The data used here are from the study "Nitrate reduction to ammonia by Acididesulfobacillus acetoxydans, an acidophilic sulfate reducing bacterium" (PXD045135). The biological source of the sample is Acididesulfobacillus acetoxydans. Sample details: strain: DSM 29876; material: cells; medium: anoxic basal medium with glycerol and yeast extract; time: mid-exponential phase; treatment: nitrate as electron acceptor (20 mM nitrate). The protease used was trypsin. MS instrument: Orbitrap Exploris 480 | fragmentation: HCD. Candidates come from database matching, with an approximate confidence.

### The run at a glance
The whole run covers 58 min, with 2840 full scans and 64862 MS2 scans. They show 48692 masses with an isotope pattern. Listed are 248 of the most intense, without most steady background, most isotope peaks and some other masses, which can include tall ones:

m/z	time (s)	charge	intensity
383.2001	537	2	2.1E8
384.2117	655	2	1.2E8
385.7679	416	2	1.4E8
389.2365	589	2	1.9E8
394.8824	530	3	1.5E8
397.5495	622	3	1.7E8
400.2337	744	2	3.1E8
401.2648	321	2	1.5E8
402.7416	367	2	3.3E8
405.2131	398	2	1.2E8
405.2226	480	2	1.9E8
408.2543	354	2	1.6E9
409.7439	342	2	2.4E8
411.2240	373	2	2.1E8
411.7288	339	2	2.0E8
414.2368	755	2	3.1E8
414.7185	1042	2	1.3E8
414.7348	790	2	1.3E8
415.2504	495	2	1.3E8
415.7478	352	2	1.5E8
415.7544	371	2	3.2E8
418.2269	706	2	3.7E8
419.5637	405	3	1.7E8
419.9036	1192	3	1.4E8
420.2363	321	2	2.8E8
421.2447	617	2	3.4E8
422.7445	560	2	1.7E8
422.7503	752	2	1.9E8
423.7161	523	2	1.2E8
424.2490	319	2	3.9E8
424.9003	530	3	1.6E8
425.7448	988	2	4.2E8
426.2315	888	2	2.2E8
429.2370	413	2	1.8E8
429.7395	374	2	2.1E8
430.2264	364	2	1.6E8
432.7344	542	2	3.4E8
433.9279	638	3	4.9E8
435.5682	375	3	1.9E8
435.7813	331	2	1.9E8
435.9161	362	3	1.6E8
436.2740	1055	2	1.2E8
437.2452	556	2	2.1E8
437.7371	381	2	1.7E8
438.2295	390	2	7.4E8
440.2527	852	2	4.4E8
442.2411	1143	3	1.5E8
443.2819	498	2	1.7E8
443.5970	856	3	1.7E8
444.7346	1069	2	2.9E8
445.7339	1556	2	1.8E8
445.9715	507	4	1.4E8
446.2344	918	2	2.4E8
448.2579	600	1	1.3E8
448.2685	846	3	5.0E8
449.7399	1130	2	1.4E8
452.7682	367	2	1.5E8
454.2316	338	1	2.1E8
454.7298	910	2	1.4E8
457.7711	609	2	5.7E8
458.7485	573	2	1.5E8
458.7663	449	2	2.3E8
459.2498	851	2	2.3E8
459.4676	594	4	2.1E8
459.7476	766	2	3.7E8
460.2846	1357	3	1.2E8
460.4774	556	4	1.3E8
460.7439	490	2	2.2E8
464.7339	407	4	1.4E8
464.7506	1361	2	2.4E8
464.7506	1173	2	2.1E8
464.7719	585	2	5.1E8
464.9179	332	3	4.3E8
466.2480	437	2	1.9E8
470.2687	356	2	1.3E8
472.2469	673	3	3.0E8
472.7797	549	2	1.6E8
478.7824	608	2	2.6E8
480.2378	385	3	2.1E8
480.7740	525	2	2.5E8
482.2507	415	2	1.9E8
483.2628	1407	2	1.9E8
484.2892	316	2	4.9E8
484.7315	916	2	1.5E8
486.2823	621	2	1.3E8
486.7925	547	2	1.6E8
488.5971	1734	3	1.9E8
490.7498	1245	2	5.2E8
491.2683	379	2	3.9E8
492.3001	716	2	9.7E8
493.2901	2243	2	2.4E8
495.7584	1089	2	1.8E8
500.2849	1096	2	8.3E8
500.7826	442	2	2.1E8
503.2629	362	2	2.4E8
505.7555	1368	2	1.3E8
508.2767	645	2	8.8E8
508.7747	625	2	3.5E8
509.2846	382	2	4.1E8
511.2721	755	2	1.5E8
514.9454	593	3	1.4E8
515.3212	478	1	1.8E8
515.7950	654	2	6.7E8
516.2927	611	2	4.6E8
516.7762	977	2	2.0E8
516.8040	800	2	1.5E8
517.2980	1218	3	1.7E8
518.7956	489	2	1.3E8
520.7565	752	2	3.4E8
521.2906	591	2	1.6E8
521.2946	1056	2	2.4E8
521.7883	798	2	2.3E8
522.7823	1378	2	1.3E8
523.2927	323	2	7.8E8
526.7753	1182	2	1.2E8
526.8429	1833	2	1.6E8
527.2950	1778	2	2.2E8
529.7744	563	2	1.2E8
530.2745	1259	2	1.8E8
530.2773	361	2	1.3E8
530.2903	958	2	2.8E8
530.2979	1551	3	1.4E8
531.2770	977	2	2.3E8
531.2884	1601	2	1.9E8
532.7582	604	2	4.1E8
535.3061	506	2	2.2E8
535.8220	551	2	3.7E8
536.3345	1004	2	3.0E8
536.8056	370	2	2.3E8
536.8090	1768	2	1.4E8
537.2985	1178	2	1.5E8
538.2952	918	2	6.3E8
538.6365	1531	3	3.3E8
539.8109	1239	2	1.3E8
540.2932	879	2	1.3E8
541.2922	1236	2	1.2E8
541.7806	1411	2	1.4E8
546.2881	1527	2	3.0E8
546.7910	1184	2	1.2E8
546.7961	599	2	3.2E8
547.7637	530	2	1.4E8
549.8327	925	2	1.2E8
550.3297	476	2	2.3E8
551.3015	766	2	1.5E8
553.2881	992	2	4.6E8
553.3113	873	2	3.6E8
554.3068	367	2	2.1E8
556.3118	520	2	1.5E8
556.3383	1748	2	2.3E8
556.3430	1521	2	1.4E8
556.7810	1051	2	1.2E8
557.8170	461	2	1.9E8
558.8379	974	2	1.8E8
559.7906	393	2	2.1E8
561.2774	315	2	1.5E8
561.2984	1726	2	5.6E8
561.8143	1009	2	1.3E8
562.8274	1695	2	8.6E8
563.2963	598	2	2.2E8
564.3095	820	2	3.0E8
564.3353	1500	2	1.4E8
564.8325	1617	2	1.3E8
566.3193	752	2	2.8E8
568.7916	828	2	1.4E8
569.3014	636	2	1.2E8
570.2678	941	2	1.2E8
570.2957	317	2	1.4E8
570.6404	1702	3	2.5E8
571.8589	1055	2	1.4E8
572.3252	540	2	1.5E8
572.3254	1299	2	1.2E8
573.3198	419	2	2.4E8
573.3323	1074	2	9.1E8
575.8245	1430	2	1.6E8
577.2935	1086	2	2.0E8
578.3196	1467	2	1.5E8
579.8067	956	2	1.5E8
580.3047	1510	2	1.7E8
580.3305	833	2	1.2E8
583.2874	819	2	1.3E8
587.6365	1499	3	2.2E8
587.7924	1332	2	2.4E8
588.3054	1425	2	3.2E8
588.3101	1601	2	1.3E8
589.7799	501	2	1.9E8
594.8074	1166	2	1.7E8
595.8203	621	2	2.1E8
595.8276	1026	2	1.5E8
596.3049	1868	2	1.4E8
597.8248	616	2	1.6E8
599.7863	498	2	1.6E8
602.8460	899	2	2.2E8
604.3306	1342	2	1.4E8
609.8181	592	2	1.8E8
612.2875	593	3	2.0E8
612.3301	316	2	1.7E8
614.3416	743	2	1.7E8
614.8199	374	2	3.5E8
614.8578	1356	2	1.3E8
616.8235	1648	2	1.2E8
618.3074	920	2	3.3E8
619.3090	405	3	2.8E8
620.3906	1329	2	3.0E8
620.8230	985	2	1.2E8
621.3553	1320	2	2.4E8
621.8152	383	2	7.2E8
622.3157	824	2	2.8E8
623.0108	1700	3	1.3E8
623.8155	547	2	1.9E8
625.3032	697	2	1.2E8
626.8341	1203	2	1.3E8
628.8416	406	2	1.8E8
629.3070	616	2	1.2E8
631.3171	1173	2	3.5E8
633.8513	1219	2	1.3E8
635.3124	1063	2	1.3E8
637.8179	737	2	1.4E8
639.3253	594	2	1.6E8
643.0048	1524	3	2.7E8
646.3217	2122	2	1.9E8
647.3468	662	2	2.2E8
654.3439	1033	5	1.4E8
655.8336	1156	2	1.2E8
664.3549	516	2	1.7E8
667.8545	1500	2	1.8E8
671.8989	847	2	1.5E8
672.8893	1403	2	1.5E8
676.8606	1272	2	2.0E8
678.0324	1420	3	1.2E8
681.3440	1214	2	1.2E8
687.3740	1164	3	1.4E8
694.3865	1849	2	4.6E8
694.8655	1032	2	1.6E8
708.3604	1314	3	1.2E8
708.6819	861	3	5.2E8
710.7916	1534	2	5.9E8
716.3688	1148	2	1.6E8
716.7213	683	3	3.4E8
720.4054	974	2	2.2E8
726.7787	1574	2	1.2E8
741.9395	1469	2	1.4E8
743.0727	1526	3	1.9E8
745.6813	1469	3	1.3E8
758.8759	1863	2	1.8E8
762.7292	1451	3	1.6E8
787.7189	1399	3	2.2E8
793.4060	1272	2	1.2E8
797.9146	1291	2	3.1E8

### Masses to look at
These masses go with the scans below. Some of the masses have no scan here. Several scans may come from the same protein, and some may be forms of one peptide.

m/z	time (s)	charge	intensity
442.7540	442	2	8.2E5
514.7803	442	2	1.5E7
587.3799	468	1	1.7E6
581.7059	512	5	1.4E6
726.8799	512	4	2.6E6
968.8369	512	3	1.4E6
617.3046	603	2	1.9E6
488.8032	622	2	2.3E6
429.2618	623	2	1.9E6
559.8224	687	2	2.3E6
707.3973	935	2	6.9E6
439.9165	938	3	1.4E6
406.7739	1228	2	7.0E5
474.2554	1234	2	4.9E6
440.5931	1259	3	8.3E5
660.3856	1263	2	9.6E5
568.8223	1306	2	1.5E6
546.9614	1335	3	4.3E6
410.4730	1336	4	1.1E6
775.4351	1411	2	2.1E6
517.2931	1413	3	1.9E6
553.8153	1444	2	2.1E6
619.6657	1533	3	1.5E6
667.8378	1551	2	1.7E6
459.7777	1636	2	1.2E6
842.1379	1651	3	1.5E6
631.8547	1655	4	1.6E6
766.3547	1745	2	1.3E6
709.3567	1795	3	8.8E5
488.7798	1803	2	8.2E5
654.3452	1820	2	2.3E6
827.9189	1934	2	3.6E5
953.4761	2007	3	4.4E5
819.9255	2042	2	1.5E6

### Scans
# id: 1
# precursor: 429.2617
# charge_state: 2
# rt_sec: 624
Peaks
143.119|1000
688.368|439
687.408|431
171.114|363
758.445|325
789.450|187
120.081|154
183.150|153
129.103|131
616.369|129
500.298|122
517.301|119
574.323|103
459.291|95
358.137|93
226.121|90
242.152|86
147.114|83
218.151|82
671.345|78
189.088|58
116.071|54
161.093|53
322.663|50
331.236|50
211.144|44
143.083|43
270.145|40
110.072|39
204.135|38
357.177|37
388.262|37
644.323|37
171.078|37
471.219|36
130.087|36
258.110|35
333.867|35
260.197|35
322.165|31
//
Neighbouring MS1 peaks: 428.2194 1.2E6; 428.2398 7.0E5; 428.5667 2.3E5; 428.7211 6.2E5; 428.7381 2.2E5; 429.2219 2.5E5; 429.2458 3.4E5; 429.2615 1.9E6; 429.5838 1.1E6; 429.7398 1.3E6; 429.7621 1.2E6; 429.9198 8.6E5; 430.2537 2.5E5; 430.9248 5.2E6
Ranking:
1. VAAVEQLK, 0.99
Fragment matches: 147.114 y1 +K; 260.197 y2 +L; 388.262 y3 +Q; 517.301 y4 +E; 616.369 y5 +V; 687.408 y6 +A; 758.445 y7 +A; 171.114 b2 +VA; 242.152 b3 +A; 129.103 y1-H2O; 130.087 y1-NH3; 143.119 a2; 143.083 int(AA); 258.110 int(EQ); 357.177 int(VEQ)

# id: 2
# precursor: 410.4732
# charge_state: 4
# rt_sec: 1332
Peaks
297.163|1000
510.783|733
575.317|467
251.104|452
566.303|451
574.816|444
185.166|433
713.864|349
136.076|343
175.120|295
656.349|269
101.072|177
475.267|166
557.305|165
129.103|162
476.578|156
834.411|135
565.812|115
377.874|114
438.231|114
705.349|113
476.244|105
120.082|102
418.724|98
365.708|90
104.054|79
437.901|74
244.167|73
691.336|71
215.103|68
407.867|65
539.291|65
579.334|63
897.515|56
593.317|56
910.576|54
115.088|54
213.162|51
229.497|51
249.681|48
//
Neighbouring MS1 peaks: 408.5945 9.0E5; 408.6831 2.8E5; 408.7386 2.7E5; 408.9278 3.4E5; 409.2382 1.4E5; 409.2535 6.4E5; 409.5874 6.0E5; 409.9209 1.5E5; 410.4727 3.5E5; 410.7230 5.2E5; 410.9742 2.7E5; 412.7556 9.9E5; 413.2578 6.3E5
Ranking:
1. LVDYQALKDFRDR, 0.99
Fragment matches: 175.120 y1 +R; 593.317 y4 +FRD; 297.163 y4^2; 418.724 y6^2 +KD; 475.267 y7^2 +L; 510.783 y8^2 +A; 574.816 y9^2 +Q; 656.349 y10^2 +Y; 437.901 y10^3; 713.864 y11^2 +D; 476.244 y11^3; 213.162 b2 +LV; 565.812 y9-H2O^2; 566.303 y9-NH3^2; 705.349 y11-NH3^2; 185.166 a2; 215.103 int(VD); 101.072 Imm-Q; 120.082 Imm-F; 136.076 Imm-Y; 438.231 y10^3 M+1; 476.578 y11^3 M+1; 575.317 y9^2 M+1

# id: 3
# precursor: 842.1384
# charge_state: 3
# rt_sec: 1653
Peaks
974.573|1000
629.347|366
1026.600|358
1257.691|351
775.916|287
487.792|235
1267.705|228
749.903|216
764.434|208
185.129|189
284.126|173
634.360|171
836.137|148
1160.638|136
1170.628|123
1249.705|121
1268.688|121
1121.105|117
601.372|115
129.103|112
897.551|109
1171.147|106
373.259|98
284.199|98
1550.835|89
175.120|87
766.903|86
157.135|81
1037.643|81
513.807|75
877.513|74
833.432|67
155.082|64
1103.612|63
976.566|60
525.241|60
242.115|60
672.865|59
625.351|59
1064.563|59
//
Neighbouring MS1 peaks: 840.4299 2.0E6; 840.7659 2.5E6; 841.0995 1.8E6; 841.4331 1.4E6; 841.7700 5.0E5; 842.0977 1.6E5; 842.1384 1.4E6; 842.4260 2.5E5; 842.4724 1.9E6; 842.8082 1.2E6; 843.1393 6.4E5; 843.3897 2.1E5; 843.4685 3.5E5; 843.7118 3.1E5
Ranking:
1. IAVLDRTKEPGSPGEPLYLDVVR, 0.99
Fragment matches: 175.120 y1 +R; 373.259 y3 +VV; 601.372 y5 +LD; 764.434 y6 +Y; 877.513 y7 +L; 974.573 y8 +P; 487.792 y8^2; 1103.612 y9 +E; 1160.638 y10 +G; 1257.691 y11 +P; 629.347 y11^2; 672.865 y12^2 +S; 749.903 y14^2 +PG; 1064.563 y19^2; 1121.105 y20^2 +L; 1170.628 y21^2 +V; 185.129 b2 +IA; 284.199 b3 +V; 897.551 b8; 1026.600 b9 +E; 513.807 b9^2; 1267.705 b12 +PGS; 634.360 b12^2; 1550.835 b15 +PGE; 775.916 b15^2; 1249.705 b12-H2O; 625.351 b12-H2O^2; 157.135 a2; 836.137 precursor-H2O^3; 155.082 int(PG); 242.115 int(PGS); 284.126 int(EPG)

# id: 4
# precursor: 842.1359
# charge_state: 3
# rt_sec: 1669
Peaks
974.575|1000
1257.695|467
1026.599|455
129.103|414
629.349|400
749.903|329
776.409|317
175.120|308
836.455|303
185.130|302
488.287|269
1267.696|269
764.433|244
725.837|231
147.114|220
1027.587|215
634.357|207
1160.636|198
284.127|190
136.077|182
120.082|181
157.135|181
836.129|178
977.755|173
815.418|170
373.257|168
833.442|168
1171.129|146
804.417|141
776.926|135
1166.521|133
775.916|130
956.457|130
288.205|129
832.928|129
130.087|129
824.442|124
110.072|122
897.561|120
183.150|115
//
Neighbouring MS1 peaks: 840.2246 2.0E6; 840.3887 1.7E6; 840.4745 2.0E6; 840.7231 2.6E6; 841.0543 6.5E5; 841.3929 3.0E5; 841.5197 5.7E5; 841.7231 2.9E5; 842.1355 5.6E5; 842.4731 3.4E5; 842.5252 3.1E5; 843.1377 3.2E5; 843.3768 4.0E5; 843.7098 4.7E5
The same precursor as scan 3 and at about the same time. Shared peaks include scan 3's y1, y3, y6, y8, y10, y11, y11^2 and y14^2.
Ranking:
1. IAVLDRTKEPGSPGEPLYLDVVR, 0.99
Fragment matches: 175.120 y1 +R; 373.257 y3 +VV; 488.287 y4 +D; 764.433 y6 +YL; 974.575 y8 +PL; 1160.636 y10 +GE; 1257.695 y11 +P; 629.349 y11^2; 749.903 y14^2 +PGS; 185.130 b2 +IA; 897.561 b8; 1026.599 b9 +E; 1267.696 b12 +PGS; 634.357 b12^2; 775.916 b15^2 +PGE; 824.442 b16^2 +P; 157.135 a2; 836.129 precursor-H2O^3; 836.455 precursor-NH3^3; 284.127 int(EPG); 136.077 Imm-Y

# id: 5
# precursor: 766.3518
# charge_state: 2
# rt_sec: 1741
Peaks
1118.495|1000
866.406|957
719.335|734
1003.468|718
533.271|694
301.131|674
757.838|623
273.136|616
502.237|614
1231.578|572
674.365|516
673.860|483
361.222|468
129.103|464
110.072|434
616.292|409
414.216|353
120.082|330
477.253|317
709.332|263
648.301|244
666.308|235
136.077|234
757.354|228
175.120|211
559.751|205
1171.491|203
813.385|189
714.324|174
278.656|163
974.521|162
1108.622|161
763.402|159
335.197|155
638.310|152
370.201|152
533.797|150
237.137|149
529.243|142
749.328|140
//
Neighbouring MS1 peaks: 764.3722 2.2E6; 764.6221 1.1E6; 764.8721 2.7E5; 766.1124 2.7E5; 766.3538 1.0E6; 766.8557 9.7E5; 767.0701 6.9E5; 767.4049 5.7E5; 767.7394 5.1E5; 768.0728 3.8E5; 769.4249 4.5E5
Ranking:
1. NWLDHFADGDVSR, 0.99
Fragment matches: 175.120 y1 +R; 361.222 y3 +VS; 533.271 y5 +GD; 648.301 y6 +D; 719.335 y7 +A; 866.406 y8 +F; 1003.468 y9 +H; 502.237 y9^2; 1118.495 y10 +D; 559.751 y10^2; 1231.578 y11 +L; 616.292 y11^2; 709.332 y12^2 +W; 301.131 b2 +NW; 414.216 b3 +L; 529.243 b4 +D; 666.308 b5 +H; 1171.491 b10; 273.136 a2; 638.310 a5; 757.354 precursor-H2O^2; 757.838 precursor-NH3^2; 110.072 Imm-H; 120.082 Imm-F

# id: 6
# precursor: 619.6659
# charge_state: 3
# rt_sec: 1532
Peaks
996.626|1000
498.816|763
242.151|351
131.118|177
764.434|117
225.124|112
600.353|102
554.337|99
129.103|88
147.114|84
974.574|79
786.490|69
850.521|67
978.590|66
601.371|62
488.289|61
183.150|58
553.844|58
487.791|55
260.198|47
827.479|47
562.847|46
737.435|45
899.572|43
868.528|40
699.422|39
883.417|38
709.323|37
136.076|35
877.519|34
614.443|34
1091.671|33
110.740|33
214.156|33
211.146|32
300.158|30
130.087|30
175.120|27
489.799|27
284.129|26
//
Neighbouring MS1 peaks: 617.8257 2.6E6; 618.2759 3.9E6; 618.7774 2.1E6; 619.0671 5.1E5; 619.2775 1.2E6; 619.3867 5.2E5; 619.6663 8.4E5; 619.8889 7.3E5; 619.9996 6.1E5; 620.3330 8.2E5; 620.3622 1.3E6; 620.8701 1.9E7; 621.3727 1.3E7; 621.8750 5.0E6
Against scan 4, this peptide measures about 667.41 Da lighter. Shared peaks include that scan's y1, y4, y6 and y8.
Ranking:
1. TKEPGSPGEPLYLDVVR, 0.90
Fragment matches: 175.120 y1 +R; 488.289 y4 +DVV; 601.371 y5 +L; 764.434 y6 +Y; 877.519 y7 +L; 974.574 y8 +P; 487.791 y8^2; 883.417 b9; 136.076 Imm-Y
Further peaks fit a co-eluting peptide: LADIQVPSLQR, 2+, precursor 620.36. Ions: 300.158 b3; 600.353 y5; 699.422 y6; 827.479 y7

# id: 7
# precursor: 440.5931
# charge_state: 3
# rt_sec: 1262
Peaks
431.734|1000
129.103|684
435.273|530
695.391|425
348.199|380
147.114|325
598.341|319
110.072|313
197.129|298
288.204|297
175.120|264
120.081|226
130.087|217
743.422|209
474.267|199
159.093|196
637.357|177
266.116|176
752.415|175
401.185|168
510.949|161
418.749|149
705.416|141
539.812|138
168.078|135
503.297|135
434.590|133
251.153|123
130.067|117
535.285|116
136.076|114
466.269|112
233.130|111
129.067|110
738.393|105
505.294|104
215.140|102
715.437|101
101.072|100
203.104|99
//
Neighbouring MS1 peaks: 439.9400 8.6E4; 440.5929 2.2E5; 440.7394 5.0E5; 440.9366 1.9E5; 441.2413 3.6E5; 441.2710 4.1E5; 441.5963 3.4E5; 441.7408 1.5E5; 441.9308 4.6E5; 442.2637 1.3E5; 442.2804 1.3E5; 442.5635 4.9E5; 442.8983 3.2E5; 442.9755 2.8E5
Ranking:
1. QILEAKDYLVK, 0.90
Fragment matches: 147.114 y1 +K; 637.357 y5; 418.749 y7^2 +AK; 539.812 y9^2 +LE; 129.103 y1-H2O; 130.087 y1-NH3; 505.294 y4-NH3; 474.267 y8-H2O^2; 466.269 b4-H2O; 101.072 a1; 434.590 precursor-H2O^3; 136.076 Imm-Y

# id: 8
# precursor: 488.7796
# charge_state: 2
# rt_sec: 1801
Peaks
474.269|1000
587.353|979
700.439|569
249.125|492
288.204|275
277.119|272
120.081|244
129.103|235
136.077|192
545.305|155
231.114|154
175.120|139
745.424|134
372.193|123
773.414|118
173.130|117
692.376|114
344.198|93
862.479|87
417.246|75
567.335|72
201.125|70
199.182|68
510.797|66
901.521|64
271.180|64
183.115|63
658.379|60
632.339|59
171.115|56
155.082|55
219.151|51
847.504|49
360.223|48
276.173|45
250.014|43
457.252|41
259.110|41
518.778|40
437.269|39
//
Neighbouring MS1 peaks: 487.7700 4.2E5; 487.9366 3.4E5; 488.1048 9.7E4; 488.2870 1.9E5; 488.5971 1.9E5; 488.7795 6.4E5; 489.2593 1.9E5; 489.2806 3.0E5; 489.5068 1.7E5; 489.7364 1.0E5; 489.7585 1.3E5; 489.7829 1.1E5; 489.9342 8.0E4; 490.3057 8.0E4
Ranking:
1. EFLLGEIR, 0.99
Fragment matches: 175.120 y1 +R; 288.204 y2 +I; 417.246 y3 +E; 474.269 y4 +G; 587.353 y5 +L; 700.439 y6 +L; 847.504 y7 +F; 277.119 b2 +EF; 271.180 y2-NH3; 259.110 b2-H2O; 372.193 b3-H2O; 249.125 a2; 171.115 int(LG); 120.081 Imm-F

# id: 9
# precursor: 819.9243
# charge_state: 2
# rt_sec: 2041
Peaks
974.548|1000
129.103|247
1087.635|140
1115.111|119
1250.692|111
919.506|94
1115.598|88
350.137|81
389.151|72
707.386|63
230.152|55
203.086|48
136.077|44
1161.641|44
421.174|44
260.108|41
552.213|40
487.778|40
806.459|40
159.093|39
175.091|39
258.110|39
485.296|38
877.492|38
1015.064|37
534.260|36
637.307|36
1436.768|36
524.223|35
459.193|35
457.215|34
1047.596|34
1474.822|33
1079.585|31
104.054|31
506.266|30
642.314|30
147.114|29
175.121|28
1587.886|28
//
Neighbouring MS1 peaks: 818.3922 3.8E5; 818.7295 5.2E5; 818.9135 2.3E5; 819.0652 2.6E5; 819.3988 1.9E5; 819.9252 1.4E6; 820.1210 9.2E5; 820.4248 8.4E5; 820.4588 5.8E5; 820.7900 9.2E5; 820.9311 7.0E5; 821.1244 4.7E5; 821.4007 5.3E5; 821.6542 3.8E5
Ranking:
1. MAGEYLPAVFQVSAR, 0.99
Fragment matches: 175.121 y1 +R; 707.386 y6; 806.459 y7 +V; 877.492 y8 +A; 974.548 y9 +P; 487.778 y9^2; 1087.635 y10 +L; 1250.692 y11 +Y; 1436.768 y13 +GE; 203.086 b2 +MA; 260.108 b3 +G; 389.151 b4 +E; 552.213 b5 +Y; 175.091 a2; 524.223 a5; 258.110 int(AGE); 350.137 int(GEY); 421.174 int(AGEY); 104.054 Imm-M; 136.077 Imm-Y
Further peaks fit a co-eluting peptide: TKAEAEQIIAELNKGANFAQLAK, 3+, precursor 820.12. Ions: 147.114 y1; 230.152 b2; 919.506 y9; 1047.596 y10; 1161.641 y11; 1587.886 y15

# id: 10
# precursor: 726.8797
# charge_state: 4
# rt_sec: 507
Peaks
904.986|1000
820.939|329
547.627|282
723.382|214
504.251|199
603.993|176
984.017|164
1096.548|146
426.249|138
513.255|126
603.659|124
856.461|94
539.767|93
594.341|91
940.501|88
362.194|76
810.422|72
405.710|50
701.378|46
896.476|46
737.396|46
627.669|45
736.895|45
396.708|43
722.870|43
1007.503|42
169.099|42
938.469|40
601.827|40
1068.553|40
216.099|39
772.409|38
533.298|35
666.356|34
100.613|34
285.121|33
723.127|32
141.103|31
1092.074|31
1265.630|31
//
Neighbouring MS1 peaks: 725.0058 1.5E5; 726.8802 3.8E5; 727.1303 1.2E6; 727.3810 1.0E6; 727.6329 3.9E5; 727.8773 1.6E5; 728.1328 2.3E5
Ranking:
1. RAPTPAESQSAPAPAAAQHTPAPAARPER, 0.99
Fragment matches: 533.298 y10^2; 601.827 y11^2 +H; 701.378 y13^2 +AQ; 736.895 y14^2 +A; 772.409 y15^2 +A; 820.939 y16^2 +P; 547.627 y16^3; 856.461 y17^2 +A; 904.986 y18^2 +P; 603.659 y18^3; 940.501 y19^2 +A; 984.017 y20^2 +S; 426.249 b4; 594.341 b6 +PA; 723.382 b7 +E; 362.194 b7^2; 810.422 b8 +S; 405.710 b8^2; 938.469 b9 +Q; 513.255 b10^2 +S; 1096.548 b11 +A; 896.476 y18-NH3^2; 396.708 b8-H2O^2; 1007.503 b10-H2O; 504.251 b10-H2O^2; 539.767 b11-H2O^2; 1068.553 a11; 141.103 int(AP-CO); 169.099 int(AP); 216.099 int(SQ); 603.993 y18^3 M+1; 737.396 y14^2 M+1

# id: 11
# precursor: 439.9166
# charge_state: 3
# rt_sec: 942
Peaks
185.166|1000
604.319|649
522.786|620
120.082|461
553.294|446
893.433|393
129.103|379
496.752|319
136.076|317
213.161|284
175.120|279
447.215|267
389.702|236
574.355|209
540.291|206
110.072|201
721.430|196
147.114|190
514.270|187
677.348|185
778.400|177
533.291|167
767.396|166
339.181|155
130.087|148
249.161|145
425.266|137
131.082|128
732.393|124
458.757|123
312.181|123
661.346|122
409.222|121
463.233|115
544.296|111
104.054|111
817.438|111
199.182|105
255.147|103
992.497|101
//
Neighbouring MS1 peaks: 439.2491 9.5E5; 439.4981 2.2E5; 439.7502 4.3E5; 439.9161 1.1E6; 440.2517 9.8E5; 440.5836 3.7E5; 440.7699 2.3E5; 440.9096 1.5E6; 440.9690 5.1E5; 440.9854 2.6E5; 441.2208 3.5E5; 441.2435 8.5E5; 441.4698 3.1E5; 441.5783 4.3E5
Ranking:
1. VILVDTHDLHR, 0.99
Fragment matches: 175.120 y1 +R; 312.181 y2 +H; 425.266 y3 +L; 540.291 y4 +D; 677.348 y5 +H; 339.181 y5^2; 778.400 y6 +T; 389.702 y6^2; 893.433 y7 +D; 447.215 y7^2; 992.497 y8 +V; 496.752 y8^2; 553.294 y9^2 +L; 213.161 b2 +VI; 544.296 y9-H2O^2; 185.166 a2; 110.072 Imm-H

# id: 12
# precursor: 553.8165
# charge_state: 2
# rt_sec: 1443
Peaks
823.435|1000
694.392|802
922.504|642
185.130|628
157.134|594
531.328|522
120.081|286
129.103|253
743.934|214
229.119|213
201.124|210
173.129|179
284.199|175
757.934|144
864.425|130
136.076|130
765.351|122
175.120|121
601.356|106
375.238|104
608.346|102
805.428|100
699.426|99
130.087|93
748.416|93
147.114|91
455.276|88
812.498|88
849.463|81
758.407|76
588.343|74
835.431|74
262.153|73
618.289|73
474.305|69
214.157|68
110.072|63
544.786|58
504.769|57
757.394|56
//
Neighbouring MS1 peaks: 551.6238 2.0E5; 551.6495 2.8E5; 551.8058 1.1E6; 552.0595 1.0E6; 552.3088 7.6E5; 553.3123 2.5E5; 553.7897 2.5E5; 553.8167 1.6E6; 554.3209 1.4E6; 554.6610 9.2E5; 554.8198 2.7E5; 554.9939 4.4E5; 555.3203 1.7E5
Ranking:
1. ALVEYGVLSR, 0.99
Fragment matches: 175.120 y1 +R; 262.153 y2 +S; 375.238 y3 +L; 474.305 y4 +V; 531.328 y5 +G; 694.392 y6 +Y; 823.435 y7 +E; 922.504 y8 +V; 185.130 b2 +AL; 284.199 b3 +V; 805.428 y7-H2O; 157.134 a2; 173.129 int(LS-CO); 201.124 int(LS); 229.119 int(VE); 136.076 Imm-Y

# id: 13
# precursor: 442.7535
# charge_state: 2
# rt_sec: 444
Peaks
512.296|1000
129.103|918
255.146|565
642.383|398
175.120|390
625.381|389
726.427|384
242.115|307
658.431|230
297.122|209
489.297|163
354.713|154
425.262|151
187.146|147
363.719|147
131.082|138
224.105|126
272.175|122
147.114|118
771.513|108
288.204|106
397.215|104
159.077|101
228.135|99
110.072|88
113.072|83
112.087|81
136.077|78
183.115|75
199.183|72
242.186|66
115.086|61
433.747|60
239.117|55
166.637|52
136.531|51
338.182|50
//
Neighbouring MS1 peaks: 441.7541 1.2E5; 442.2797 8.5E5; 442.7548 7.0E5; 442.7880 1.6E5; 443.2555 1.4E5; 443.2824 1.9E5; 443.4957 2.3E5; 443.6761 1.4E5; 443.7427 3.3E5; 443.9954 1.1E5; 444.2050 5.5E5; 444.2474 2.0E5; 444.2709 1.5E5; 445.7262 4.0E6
Ranking:
1. GTTISHLR, 0.99
Fragment matches: 175.120 y1 +R; 288.204 y2 +L; 425.262 y3 +H; 512.296 y4 +S; 625.381 y5 +I; 726.427 y6 +T; 363.719 y6^2; 159.077 b2 +GT; 354.713 y6-H2O^2; 242.115 b3-H2O; 131.082 a2; 433.747 precursor-H2O^2; 338.182 int(ISH); 110.072 Imm-H; 112.087 Imm-R-NH3

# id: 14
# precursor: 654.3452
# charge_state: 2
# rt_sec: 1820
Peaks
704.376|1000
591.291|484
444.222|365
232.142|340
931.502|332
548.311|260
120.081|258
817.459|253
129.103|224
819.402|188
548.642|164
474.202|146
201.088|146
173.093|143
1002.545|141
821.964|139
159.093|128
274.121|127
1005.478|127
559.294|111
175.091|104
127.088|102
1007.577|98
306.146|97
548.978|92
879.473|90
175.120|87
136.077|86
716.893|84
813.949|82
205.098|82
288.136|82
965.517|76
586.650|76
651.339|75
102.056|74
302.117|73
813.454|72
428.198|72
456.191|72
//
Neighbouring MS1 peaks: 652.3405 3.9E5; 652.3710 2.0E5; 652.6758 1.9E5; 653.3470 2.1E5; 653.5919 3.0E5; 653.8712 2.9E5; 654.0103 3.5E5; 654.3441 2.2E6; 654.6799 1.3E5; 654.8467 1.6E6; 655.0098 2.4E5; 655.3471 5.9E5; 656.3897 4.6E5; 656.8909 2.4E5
Ranking:
1. FGTANILFPDGR, 0.99
Fragment matches: 175.120 y1 +R; 232.142 y2 +G; 444.222 y4 +PD; 591.291 y5 +F; 704.376 y6 +L; 817.459 y7 +I; 931.502 y8 +N; 1002.545 y9 +A; 205.098 b2 +FG; 306.146 b3 +T; 288.136 b3-H2O; 474.202 b5-NH3; 173.093 int(TA); 120.081 Imm-F

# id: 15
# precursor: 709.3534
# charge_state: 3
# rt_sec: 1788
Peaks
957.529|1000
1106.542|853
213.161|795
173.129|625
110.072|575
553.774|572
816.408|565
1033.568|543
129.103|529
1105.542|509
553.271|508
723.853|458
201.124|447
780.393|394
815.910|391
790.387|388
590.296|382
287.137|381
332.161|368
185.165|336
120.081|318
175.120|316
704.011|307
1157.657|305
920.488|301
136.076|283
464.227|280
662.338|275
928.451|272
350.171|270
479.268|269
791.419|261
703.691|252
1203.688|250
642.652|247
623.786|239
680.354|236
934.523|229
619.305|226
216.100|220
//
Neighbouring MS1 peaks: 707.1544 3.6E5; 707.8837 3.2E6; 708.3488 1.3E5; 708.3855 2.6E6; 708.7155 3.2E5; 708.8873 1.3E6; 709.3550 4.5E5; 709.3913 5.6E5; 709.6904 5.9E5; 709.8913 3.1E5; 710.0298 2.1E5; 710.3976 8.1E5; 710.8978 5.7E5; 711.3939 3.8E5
Ranking:
1. SLASHALSIFGDHQDVMAAR, 0.90
Fragment matches: 175.120 y1 +R; 662.338 y6; 790.387 y7 +Q; 464.227 y8^2 +H; 623.786 y11^2 +FGD; 723.853 y13^2 +SI; 780.393 y14^2 +L; 815.910 y15^2 +A; 642.652 y18^3 +ASH; 201.124 b2 +SL; 173.129 a2; 703.691 precursor-NH3^3; 110.072 Imm-H; 120.081 Imm-F; 816.408 y15^2 M+1

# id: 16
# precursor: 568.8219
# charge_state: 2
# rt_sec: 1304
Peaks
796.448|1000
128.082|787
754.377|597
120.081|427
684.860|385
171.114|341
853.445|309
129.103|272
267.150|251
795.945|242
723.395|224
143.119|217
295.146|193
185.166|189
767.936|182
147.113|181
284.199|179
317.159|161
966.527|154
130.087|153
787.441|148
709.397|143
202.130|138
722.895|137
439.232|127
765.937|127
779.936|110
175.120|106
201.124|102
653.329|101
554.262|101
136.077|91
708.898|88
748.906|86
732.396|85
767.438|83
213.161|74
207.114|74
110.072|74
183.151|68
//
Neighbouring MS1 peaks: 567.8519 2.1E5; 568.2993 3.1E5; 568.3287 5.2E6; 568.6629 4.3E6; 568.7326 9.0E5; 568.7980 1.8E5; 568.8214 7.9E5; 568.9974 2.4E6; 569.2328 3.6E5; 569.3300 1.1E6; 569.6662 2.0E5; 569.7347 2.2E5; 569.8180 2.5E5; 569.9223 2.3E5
Ranking:
1. VALVTVDTYR, 0.99
Fragment matches: 175.120 y1 +R; 439.232 y3 +TY; 554.262 y4 +D; 653.329 y5 +V; 754.377 y6 +T; 853.445 y7 +V; 966.527 y8 +L; 171.114 b2 +VA; 284.199 b3 +L; 143.119 a2; 136.077 Imm-Y

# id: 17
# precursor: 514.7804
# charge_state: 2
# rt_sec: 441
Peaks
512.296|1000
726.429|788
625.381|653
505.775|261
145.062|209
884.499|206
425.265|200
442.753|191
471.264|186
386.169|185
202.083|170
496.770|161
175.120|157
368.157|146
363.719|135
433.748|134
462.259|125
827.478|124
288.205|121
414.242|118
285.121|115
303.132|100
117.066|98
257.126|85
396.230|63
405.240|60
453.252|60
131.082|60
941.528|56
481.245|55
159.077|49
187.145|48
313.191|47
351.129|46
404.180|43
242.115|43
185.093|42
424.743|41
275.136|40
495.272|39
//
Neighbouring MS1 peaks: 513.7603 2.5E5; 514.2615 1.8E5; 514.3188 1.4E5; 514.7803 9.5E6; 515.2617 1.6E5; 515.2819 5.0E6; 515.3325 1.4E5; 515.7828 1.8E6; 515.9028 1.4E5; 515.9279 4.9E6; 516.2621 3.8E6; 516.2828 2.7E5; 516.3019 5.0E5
Relative to scan 13, this peptide measures about 144.05 Da heavier. The two peak together, so the shorter may have broken off the longer in the ion source. Recurring here: scan 13's y1, y2, y3, y4, y5, y6 and y6^2. Moved by the same mass: that scan's b2 to 303.132 (b4 here).
Ranking:
1. SGGTTISHLR, 0.99
Fragment matches: 175.120 y1 +R; 288.205 y2 +L; 425.265 y3 +H; 512.296 y4 +S; 625.381 y5 +I; 313.191 y5^2; 726.429 y6 +T; 363.719 y6^2; 827.478 y7 +T; 414.242 y7^2; 884.499 y8 +G; 442.753 y8^2; 941.528 y9 +G; 471.264 y9^2; 145.062 b2 +SG; 202.083 b3 +G; 303.132 b4 +T; 404.180 b5 +T; 495.272 y4-NH3; 405.240 y7-H2O^2; 433.748 y8-H2O^2; 462.259 y9-H2O^2; 285.121 b4-H2O; 386.169 b5-H2O; 117.066 a2; 275.136 a4; 505.775 precursor-H2O^2; 131.082 int(GT-CO); 159.077 int(GT)

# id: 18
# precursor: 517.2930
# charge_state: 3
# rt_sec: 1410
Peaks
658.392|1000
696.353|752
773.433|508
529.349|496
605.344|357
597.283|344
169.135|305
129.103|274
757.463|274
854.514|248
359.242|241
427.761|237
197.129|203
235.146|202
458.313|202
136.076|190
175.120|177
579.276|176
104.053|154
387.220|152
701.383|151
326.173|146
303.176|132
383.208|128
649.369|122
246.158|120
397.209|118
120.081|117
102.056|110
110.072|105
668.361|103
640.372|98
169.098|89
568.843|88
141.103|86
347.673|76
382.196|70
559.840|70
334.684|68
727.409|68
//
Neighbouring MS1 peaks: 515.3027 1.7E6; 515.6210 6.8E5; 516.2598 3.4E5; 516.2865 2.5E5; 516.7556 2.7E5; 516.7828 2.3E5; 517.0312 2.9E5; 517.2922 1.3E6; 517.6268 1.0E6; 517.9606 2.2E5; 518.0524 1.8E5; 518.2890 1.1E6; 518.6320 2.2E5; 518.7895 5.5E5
Ranking:
1. MLHGSAVPVEAVLAR, 0.99
Fragment matches: 175.120 y1 +R; 246.158 y2 +A; 359.242 y3 +L; 458.313 y4 +V; 529.349 y5 +A; 658.392 y6 +E; 757.463 y7 +V; 854.514 y8 +P; 427.761 y8^2; 382.196 b3 +MLH; 597.283 b6 +GSA; 696.353 b7 +V; 397.209 b8^2 +P; 579.276 b6-H2O; 668.361 a7; 169.135 int(VP-CO); 197.129 int(VP); 326.173 int(PVE); 102.056 Imm-E; 104.053 Imm-M; 110.072 Imm-H

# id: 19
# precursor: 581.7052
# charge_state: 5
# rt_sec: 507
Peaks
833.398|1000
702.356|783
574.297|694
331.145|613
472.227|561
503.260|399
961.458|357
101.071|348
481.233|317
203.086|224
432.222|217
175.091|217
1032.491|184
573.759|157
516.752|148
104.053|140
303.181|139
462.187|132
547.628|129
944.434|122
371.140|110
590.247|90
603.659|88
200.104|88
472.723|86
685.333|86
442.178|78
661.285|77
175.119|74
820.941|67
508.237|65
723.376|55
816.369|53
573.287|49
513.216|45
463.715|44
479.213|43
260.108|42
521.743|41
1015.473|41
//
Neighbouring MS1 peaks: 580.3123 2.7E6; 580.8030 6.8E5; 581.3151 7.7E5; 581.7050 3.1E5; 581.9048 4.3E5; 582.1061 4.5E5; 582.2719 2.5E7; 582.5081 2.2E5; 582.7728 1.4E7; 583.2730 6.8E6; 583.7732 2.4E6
The same neutral mass as scan 10, in a different charge state and at about the same time. Recurring here: scan 10's b7, y16^2, y16^3 and y18^3.
Ranking:
1. RAPTPAESQSAPAPAAAQHTPAPAARPER, 0.60
Fragment matches: 175.119 y1 +R; 820.941 y16^2; 547.628 y16^3; 603.659 y18^3 +PA; 723.376 b7; 101.071 Imm-Q
Further peaks fit a co-eluting peptide: MAQMQAAEQR, 2+, precursor 582.27. Ions: 203.086 b2; 303.181 y2; 331.145 b3; 432.222 y3; 462.187 b4; 503.260 y4; 574.297 y5; 590.247 b5; 661.285 b6; 702.356 y6; 833.398 y7; 961.458 y8; 1032.491 y9

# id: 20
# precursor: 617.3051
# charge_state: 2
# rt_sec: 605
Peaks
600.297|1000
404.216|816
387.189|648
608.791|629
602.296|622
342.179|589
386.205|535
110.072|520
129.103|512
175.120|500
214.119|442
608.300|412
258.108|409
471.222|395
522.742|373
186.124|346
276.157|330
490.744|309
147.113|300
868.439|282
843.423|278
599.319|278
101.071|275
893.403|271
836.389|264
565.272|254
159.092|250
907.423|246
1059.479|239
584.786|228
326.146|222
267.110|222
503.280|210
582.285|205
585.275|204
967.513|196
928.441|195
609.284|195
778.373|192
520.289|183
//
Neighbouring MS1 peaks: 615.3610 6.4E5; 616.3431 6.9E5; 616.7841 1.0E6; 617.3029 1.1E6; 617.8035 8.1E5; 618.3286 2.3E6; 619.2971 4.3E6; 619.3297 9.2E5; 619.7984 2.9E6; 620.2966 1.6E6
Ranking:
1. SPRDEETLMR, 0.99
Fragment matches: 175.120 y1 +R; 520.289 y4 +TLM; 778.373 y6 +EE; 893.403 y7 +D; 928.441 b8; 1059.479 b9 +M; 565.272 y9-NH3^2; 608.300 precursor-H2O^2; 608.791 precursor-NH3^2

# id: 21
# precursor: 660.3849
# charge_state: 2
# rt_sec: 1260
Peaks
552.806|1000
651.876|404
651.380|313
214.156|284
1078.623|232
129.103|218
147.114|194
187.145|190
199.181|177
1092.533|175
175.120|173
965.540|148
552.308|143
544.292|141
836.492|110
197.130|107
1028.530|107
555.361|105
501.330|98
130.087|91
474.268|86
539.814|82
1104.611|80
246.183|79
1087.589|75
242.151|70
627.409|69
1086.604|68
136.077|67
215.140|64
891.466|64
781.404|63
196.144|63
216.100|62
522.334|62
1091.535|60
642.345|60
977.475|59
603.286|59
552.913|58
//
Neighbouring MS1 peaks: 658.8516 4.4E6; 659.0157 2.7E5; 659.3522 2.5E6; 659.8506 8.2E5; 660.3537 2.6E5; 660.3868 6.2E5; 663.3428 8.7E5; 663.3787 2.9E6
Ranking:
1. QILEAKDYLVK, 0.99
Fragment matches: 147.114 y1 +K; 246.183 y2 +V; 522.334 y4 +YL; 836.492 y7 +AKD; 965.540 y8 +E; 1078.623 y9 +L; 539.814 y9^2; 242.151 b2 +QI; 129.103 y1-H2O; 130.087 y1-NH3; 474.268 y8-H2O^2; 214.156 a2; 651.380 precursor-H2O^2; 651.876 precursor-NH3^2; 136.077 Imm-Y

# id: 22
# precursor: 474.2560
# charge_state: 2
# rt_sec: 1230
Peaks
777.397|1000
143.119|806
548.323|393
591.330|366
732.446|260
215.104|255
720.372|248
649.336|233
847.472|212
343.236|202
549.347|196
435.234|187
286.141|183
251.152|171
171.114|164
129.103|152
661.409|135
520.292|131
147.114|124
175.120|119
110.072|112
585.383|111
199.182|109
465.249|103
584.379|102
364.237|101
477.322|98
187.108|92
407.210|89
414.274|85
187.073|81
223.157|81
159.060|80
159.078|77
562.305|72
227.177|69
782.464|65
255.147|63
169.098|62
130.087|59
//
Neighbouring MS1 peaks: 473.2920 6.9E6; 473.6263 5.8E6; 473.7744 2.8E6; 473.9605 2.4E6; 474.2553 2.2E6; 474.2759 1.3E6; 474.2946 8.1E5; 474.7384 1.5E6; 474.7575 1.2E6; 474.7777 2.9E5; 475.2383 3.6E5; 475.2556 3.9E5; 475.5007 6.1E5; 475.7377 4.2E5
Ranking:
1. GIGEALTMR, 0.99
Fragment matches: 175.120 y1 +R; 407.210 y3 +TM; 520.292 y4 +L; 591.330 y5 +A; 720.372 y6 +E; 777.397 y7 +G; 171.114 b2 +GI; 143.119 a2; 465.249 precursor-H2O^2; 159.078 int(GE-CO); 187.073 int(GE)
Further peaks fit a co-eluting peptide: HLIIAAGGTGLAPVK, 3+, precursor 473.29. Ions: 147.114 y1; 251.152 b2; 343.236 y3; 364.237 b3; 414.274 y4; 477.322 b4; 584.379 y6

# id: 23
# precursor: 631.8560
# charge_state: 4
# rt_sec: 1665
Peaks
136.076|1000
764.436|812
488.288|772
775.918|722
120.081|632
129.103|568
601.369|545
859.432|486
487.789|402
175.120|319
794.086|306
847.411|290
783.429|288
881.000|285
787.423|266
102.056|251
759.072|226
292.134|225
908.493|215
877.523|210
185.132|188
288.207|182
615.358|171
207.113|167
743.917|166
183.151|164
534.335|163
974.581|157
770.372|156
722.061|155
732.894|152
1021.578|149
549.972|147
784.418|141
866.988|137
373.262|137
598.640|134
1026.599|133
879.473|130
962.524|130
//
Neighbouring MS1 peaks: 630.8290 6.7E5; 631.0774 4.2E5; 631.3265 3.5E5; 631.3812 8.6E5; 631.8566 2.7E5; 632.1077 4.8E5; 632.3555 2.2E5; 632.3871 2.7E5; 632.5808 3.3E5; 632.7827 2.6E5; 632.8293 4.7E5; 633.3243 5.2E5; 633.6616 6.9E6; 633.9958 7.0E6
Same neutral mass as scan 3, in a different charge state and at about the same time. Recurring here: that scan's b15^2, y1, y3, y5, y6, y7, y8 and y8^2.
Ranking:
1. IAVLDRTKEPGSPGEPLYLDVVR, 0.90
Fragment matches: 175.120 y1 +R; 373.262 y3 +VV; 488.288 y4 +D; 601.369 y5 +L; 764.436 y6 +Y; 877.523 y7 +L; 974.581 y8 +P; 487.789 y8^2; 185.132 b2 +IA; 1026.599 b9; 775.918 b15^2; 549.972 b16^3 +P; 881.000 b17^2 +L; 962.524 b18^2 +Y; 102.056 Imm-E; 136.076 Imm-Y

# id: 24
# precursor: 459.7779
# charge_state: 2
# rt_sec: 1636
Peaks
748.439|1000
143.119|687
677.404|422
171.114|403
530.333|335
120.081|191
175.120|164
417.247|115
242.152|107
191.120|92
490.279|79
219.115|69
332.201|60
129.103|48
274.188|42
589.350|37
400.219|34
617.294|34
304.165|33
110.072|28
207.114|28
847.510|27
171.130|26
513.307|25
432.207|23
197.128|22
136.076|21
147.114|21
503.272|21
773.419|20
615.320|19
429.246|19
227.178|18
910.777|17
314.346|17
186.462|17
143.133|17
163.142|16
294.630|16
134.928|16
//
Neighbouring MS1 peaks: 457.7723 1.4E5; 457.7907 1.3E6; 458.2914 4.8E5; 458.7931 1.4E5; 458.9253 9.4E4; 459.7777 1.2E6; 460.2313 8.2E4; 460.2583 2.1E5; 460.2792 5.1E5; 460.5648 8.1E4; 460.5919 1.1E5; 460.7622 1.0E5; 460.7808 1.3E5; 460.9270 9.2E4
Ranking:
1. AVAFLLER, 0.99
Fragment matches: 175.120 y1 +R; 304.165 y2 +E; 417.247 y3 +L; 530.333 y4 +L; 677.404 y5 +F; 748.439 y6 +A; 847.510 y7 +V; 171.114 b2 +AV; 242.152 b3 +A; 400.219 y3-NH3; 513.307 y4-NH3; 143.119 a2; 191.120 int(AF-CO); 219.115 int(AF); 227.178 int(LL); 332.201 int(AFL); 120.081 Imm-F

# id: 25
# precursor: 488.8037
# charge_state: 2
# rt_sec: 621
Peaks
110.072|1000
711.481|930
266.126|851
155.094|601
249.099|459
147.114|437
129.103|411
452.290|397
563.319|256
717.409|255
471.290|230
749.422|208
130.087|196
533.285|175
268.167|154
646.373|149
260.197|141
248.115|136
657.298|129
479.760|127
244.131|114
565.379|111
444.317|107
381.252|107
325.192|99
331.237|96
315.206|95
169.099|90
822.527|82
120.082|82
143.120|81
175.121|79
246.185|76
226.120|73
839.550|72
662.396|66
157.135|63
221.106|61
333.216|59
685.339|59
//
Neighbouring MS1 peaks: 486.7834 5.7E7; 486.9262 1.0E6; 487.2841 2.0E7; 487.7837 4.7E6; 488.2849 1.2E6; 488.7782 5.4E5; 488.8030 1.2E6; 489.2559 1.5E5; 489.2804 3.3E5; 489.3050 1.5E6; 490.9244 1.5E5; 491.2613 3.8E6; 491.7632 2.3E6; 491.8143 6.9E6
Ranking:
1. HQPAVIAIK, 0.99
Fragment matches: 147.114 y1 +K; 260.197 y2 +I; 331.237 y3 +A; 444.317 y4 +I; 711.481 y7 +PAV; 839.550 y8 +Q; 266.126 b2 +HQ; 533.285 b5 +PAV; 646.373 b6 +I; 717.409 b7 +A; 129.103 y1-H2O; 130.087 y1-NH3; 822.527 y8-NH3; 248.115 b2-H2O; 249.099 b2-NH3; 169.099 int(PA); 226.120 int(QP); 268.167 int(PAV); 381.252 int(PAVI); 452.290 int(PAVIA); 110.072 Imm-H

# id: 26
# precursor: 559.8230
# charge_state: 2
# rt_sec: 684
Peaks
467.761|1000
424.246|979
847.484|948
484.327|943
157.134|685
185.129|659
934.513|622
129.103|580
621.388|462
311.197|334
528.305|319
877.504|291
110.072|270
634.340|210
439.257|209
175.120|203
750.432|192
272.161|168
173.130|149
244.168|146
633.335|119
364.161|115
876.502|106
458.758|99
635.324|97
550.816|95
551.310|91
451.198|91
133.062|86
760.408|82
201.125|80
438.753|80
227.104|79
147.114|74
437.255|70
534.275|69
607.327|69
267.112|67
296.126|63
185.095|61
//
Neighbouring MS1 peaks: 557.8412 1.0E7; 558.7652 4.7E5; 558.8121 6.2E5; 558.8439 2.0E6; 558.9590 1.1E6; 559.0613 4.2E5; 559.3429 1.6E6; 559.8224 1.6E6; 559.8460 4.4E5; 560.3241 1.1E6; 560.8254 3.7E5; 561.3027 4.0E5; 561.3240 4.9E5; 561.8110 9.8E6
Ranking:
1. ALSPEHPVLR, 0.99
Fragment matches: 175.120 y1 +R; 484.327 y4 +PVL; 621.388 y5 +H; 311.197 y5^2; 750.432 y6 +E; 847.484 y7 +P; 424.246 y7^2; 934.513 y8 +S; 467.761 y8^2; 185.129 b2 +AL; 272.161 b3 +S; 635.324 b6 +PEH; 458.758 y8-H2O^2; 157.134 a2; 244.168 a3; 607.327 a6; 550.816 precursor-H2O^2; 551.310 precursor-NH3^2; 173.130 int(LS-CO); 185.095 int(SP); 201.125 int(LS); 227.104 int(PE); 267.112 int(EH); 364.161 int(PEH); 451.198 int(SPEH); 110.072 Imm-H

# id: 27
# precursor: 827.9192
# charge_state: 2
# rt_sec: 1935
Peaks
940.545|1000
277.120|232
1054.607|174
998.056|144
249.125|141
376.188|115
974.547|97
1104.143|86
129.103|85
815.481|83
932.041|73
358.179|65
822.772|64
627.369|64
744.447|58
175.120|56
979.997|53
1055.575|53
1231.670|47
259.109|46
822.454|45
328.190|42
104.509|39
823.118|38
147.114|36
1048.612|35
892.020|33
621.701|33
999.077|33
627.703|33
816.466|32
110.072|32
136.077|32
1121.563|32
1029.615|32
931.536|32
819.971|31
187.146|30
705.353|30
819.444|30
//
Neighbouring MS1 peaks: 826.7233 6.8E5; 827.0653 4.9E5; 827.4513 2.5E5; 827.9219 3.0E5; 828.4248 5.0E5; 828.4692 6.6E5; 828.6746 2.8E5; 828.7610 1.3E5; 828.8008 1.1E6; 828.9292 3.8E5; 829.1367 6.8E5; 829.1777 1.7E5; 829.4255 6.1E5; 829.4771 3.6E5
Ranking:
1. M(ox)AGEYLPAVFQVSAR, 0.60
Fragment matches: 175.120 y1 +R; 974.547 y9; 136.077 Imm-Y

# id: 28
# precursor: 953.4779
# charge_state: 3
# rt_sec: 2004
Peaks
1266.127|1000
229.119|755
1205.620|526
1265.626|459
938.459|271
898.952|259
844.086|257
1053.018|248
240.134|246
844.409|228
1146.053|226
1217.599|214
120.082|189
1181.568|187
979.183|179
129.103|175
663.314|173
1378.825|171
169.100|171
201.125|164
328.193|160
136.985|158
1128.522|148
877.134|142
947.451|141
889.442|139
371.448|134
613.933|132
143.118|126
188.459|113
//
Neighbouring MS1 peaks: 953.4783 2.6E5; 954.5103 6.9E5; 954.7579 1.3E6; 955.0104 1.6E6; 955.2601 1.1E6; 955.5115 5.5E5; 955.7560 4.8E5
Ranking:
1. VEVPAAWADAADQAKEPGLSGETEFLR selected as M+1, 0.90
Fragment matches: 938.459 y8; 1205.620 y11 +PGL; 1053.018 y20^2; 1146.053 y21^2 +W; 1181.568 y22^2 +A; 1265.626 y24^2 +PA; 844.086 y24^3; 229.119 b2 +VE; 328.193 b3 +V; 201.125 a2; 947.451 precursor-NH3^3; 169.100 int(PA); 240.134 int(PAA); 120.082 Imm-F; 1266.127 y24^2 M+1

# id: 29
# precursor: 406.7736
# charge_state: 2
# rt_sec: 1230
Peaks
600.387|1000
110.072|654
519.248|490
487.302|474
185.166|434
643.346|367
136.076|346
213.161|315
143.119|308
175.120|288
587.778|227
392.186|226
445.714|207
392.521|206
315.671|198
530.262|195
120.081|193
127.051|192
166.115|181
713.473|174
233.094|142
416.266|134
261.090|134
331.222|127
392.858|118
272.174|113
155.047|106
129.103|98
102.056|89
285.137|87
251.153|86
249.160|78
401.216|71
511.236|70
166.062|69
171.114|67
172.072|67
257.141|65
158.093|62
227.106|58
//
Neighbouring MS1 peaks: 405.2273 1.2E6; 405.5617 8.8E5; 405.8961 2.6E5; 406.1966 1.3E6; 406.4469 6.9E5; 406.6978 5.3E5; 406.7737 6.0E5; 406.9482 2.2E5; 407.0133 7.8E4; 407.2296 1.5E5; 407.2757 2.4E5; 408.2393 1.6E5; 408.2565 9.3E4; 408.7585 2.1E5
Ranking:
1. VLLAAGLR, 0.95
Fragment matches: 175.120 y1 +R; 416.266 y4 +AGL; 487.302 y5 +A; 600.387 y6 +L; 713.473 y7 +L; 213.161 b2 +VL; 158.093 y1-NH3; 185.166 a2

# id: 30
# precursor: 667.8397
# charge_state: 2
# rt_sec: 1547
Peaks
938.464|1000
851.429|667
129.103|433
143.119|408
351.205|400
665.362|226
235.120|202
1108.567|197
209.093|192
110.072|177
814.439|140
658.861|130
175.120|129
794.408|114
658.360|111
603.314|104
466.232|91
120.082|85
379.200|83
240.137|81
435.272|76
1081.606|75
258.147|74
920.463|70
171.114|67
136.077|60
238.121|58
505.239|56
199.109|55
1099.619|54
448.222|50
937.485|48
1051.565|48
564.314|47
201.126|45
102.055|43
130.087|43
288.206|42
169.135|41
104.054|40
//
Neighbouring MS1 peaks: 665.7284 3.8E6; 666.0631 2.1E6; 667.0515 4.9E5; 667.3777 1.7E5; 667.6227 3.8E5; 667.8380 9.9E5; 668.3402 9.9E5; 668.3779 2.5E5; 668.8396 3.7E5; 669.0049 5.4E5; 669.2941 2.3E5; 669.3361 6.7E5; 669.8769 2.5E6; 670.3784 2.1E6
Ranking:
1. EPGLSGETEFLR, 0.99
Fragment matches: 175.120 y1 +R; 288.206 y2 +L; 435.272 y3 +F; 564.314 y4 +E; 665.362 y5 +T; 794.408 y6 +E; 851.429 y7 +G; 938.464 y8 +S; 1108.567 y10 +GL; 603.314 y11^2 +P; 920.463 y8-H2O; 209.093 b2-H2O; 379.200 b4-H2O; 466.232 b5-H2O; 102.055 a1; 199.109 a2; 143.119 int(GL-CO); 171.114 int(GL); 201.126 int(LS); 240.137 int(GLS-H2O); 258.147 int(GLS); 120.082 Imm-F

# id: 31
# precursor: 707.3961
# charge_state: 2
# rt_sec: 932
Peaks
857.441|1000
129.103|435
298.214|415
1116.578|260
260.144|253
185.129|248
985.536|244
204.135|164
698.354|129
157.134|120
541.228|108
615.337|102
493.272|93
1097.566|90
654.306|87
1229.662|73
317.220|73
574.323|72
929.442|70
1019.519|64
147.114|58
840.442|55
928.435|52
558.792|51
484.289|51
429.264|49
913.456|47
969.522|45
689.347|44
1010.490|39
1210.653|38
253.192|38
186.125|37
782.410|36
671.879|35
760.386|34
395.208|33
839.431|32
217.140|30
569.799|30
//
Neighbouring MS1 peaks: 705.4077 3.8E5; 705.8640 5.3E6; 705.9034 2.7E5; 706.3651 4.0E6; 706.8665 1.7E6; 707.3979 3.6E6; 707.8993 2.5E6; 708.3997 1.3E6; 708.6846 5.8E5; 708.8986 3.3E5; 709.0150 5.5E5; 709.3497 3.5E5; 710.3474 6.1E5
Ranking:
1. ALIMKPADEQIGK, 0.99
Fragment matches: 147.114 y1 +K; 204.135 y2 +G; 317.220 y3 +I; 574.323 y5 +EQ; 689.347 y6 +D; 760.386 y7 +A; 857.441 y8 +P; 985.536 y9 +K; 493.272 y9^2; 1116.578 y10 +M; 558.792 y10^2; 1229.662 y11 +I; 615.337 y11^2; 671.879 y12^2 +L; 185.129 b2 +AL; 298.214 b3 +I; 1097.566 b10; 1210.653 b11 +I; 129.103 y1-H2O; 186.125 y2-H2O; 839.431 y8-H2O; 157.134 a2; 260.144 int(MK); 541.228 int(PADEQ)

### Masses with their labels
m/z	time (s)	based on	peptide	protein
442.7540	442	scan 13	GTTISHLR	Pyruvate:ferredoxin oxidoreductase (A0A8S0WWS8)
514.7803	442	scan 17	SGGTTISHLR	Pyruvate:ferredoxin oxidoreductase (A0A8S0WWS8)
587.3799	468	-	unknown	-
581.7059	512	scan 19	RAPTPAESQSAPAPAAAQHTPAPAARPER (uncertain)	Flagellar biosynthesis protein FlhF (A0A8S0WHW0), if the peptide is right
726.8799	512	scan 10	RAPTPAESQSAPAPAAAQHTPAPAARPER	Flagellar biosynthesis protein FlhF (A0A8S0WHW0)
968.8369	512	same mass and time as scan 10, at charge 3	RAPTPAESQSAPAPAAAQHTPAPAARPER	Flagellar biosynthesis protein FlhF (A0A8S0WHW0)
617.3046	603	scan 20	SPRDEETLMR	Alanine-tRNA ligase (A0A8S0Y3H2)
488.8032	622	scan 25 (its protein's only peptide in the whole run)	HQPAVIAIK	ABC-2 family transporter protein (A0A8S0Y422) (rests on one peptide)
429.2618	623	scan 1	VAAVEQLK	Flagellar biosynthesis protein FlhF (A0A8S0WHW0)
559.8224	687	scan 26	ALSPEHPVLR	Pyruvate:ferredoxin oxidoreductase (A0A8S0WWS8)
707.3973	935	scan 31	ALIMKPADEQIGK	Pyruvate:ferredoxin oxidoreductase (A0A8S0WWS8)
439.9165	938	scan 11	VILVDTHDLHR	Alanine-tRNA ligase (A0A8S0Y3H2)
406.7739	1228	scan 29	VLLAAGLR	Alanine-tRNA ligase (A0A8S0Y3H2)
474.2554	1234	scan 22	GIGEALTMR	Flagellar biosynthesis protein FlhF (A0A8S0WHW0)
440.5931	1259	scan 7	QILEAKDYLVK	Pyruvate:ferredoxin oxidoreductase (A0A8S0WWS8)
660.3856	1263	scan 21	QILEAKDYLVK	Pyruvate:ferredoxin oxidoreductase (A0A8S0WWS8)
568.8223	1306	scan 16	VALVTVDTYR	Flagellar biosynthesis protein FlhF (A0A8S0WHW0)
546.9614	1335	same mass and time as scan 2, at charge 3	LVDYQALKDFRDR	Pyruvate:ferredoxin oxidoreductase (A0A8S0WWS8)
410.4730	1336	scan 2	LVDYQALKDFRDR	Pyruvate:ferredoxin oxidoreductase (A0A8S0WWS8)
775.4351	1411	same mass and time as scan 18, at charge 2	MLHGSAVPVEAVLAR	Alanine-tRNA ligase (A0A8S0Y3H2)
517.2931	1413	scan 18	MLHGSAVPVEAVLAR	Alanine-tRNA ligase (A0A8S0Y3H2)
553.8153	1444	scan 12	ALVEYGVLSR	Alanine-tRNA ligase (A0A8S0Y3H2)
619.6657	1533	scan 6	TKEPGSPGEPLYLDVVR	Pyruvate:ferredoxin oxidoreductase (A0A8S0WWS8)
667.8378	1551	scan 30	EPGLSGETEFLR	Pyruvate:ferredoxin oxidoreductase (A0A8S0WWS8)
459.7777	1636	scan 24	AVAFLLER	Alanine-tRNA ligase (A0A8S0Y3H2)
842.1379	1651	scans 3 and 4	IAVLDRTKEPGSPGEPLYLDVVR	Pyruvate:ferredoxin oxidoreductase (A0A8S0WWS8)
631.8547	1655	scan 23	IAVLDRTKEPGSPGEPLYLDVVR	Pyruvate:ferredoxin oxidoreductase (A0A8S0WWS8)
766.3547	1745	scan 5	NWLDHFADGDVSR	Pyruvate:ferredoxin oxidoreductase (A0A8S0WWS8)
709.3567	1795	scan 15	SLASHALSIFGDHQDVMAAR	Pyruvate:ferredoxin oxidoreductase (A0A8S0WWS8)
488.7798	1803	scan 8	EFLLGEIR	Pyruvate:ferredoxin oxidoreductase (A0A8S0WWS8)
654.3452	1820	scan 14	FGTANILFPDGR	Alanine-tRNA ligase (A0A8S0Y3H2)
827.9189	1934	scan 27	M(ox)AGEYLPAVFQVSAR (uncertain)	Pyruvate:ferredoxin oxidoreductase (A0A8S0WWS8), if the peptide is right
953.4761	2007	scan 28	VEVPAAWADAADQAKEPGLSGETEFLR selected as M+1	Pyruvate:ferredoxin oxidoreductase (A0A8S0WWS8)
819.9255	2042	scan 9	MAGEYLPAVFQVSAR	Pyruvate:ferredoxin oxidoreductase (A0A8S0WWS8)

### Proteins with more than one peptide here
- Scans 1, 10, 16 and 22: 4 peptides of Flagellar biosynthesis protein FlhF (DEACI_0254, A0A8S0WHW0). These scans cover residues 93-121, 181-189 and 266-283 of its 430 residues. Scan 19 may belong here too.
- Scans 2, 3, 4, 5, 6, 7, 8, 9, 13, 15, 17, 21, 23, 26, 28, 30 and 31: 14 peptides of Pyruvate:ferredoxin oxidoreductase (DEACI_1074, A0A8S0WWS8). These scans cover residues 100-134, 194-216, 324-346, 459-468, 614-640, 763-775, 914-926, 949-959 and 1131-1138 of its 1179 residues. Scan 27 may belong here too.
- Scans 11, 12, 14, 18, 20, 24 and 29: 7 peptides of Alanine-tRNA ligase (DEACI_2567, A0A8S0Y3H2). These scans cover residues 67-77, 163-170, 423-437, 525-536, 676-685, 806-813 and 836-845 of its 859 residues.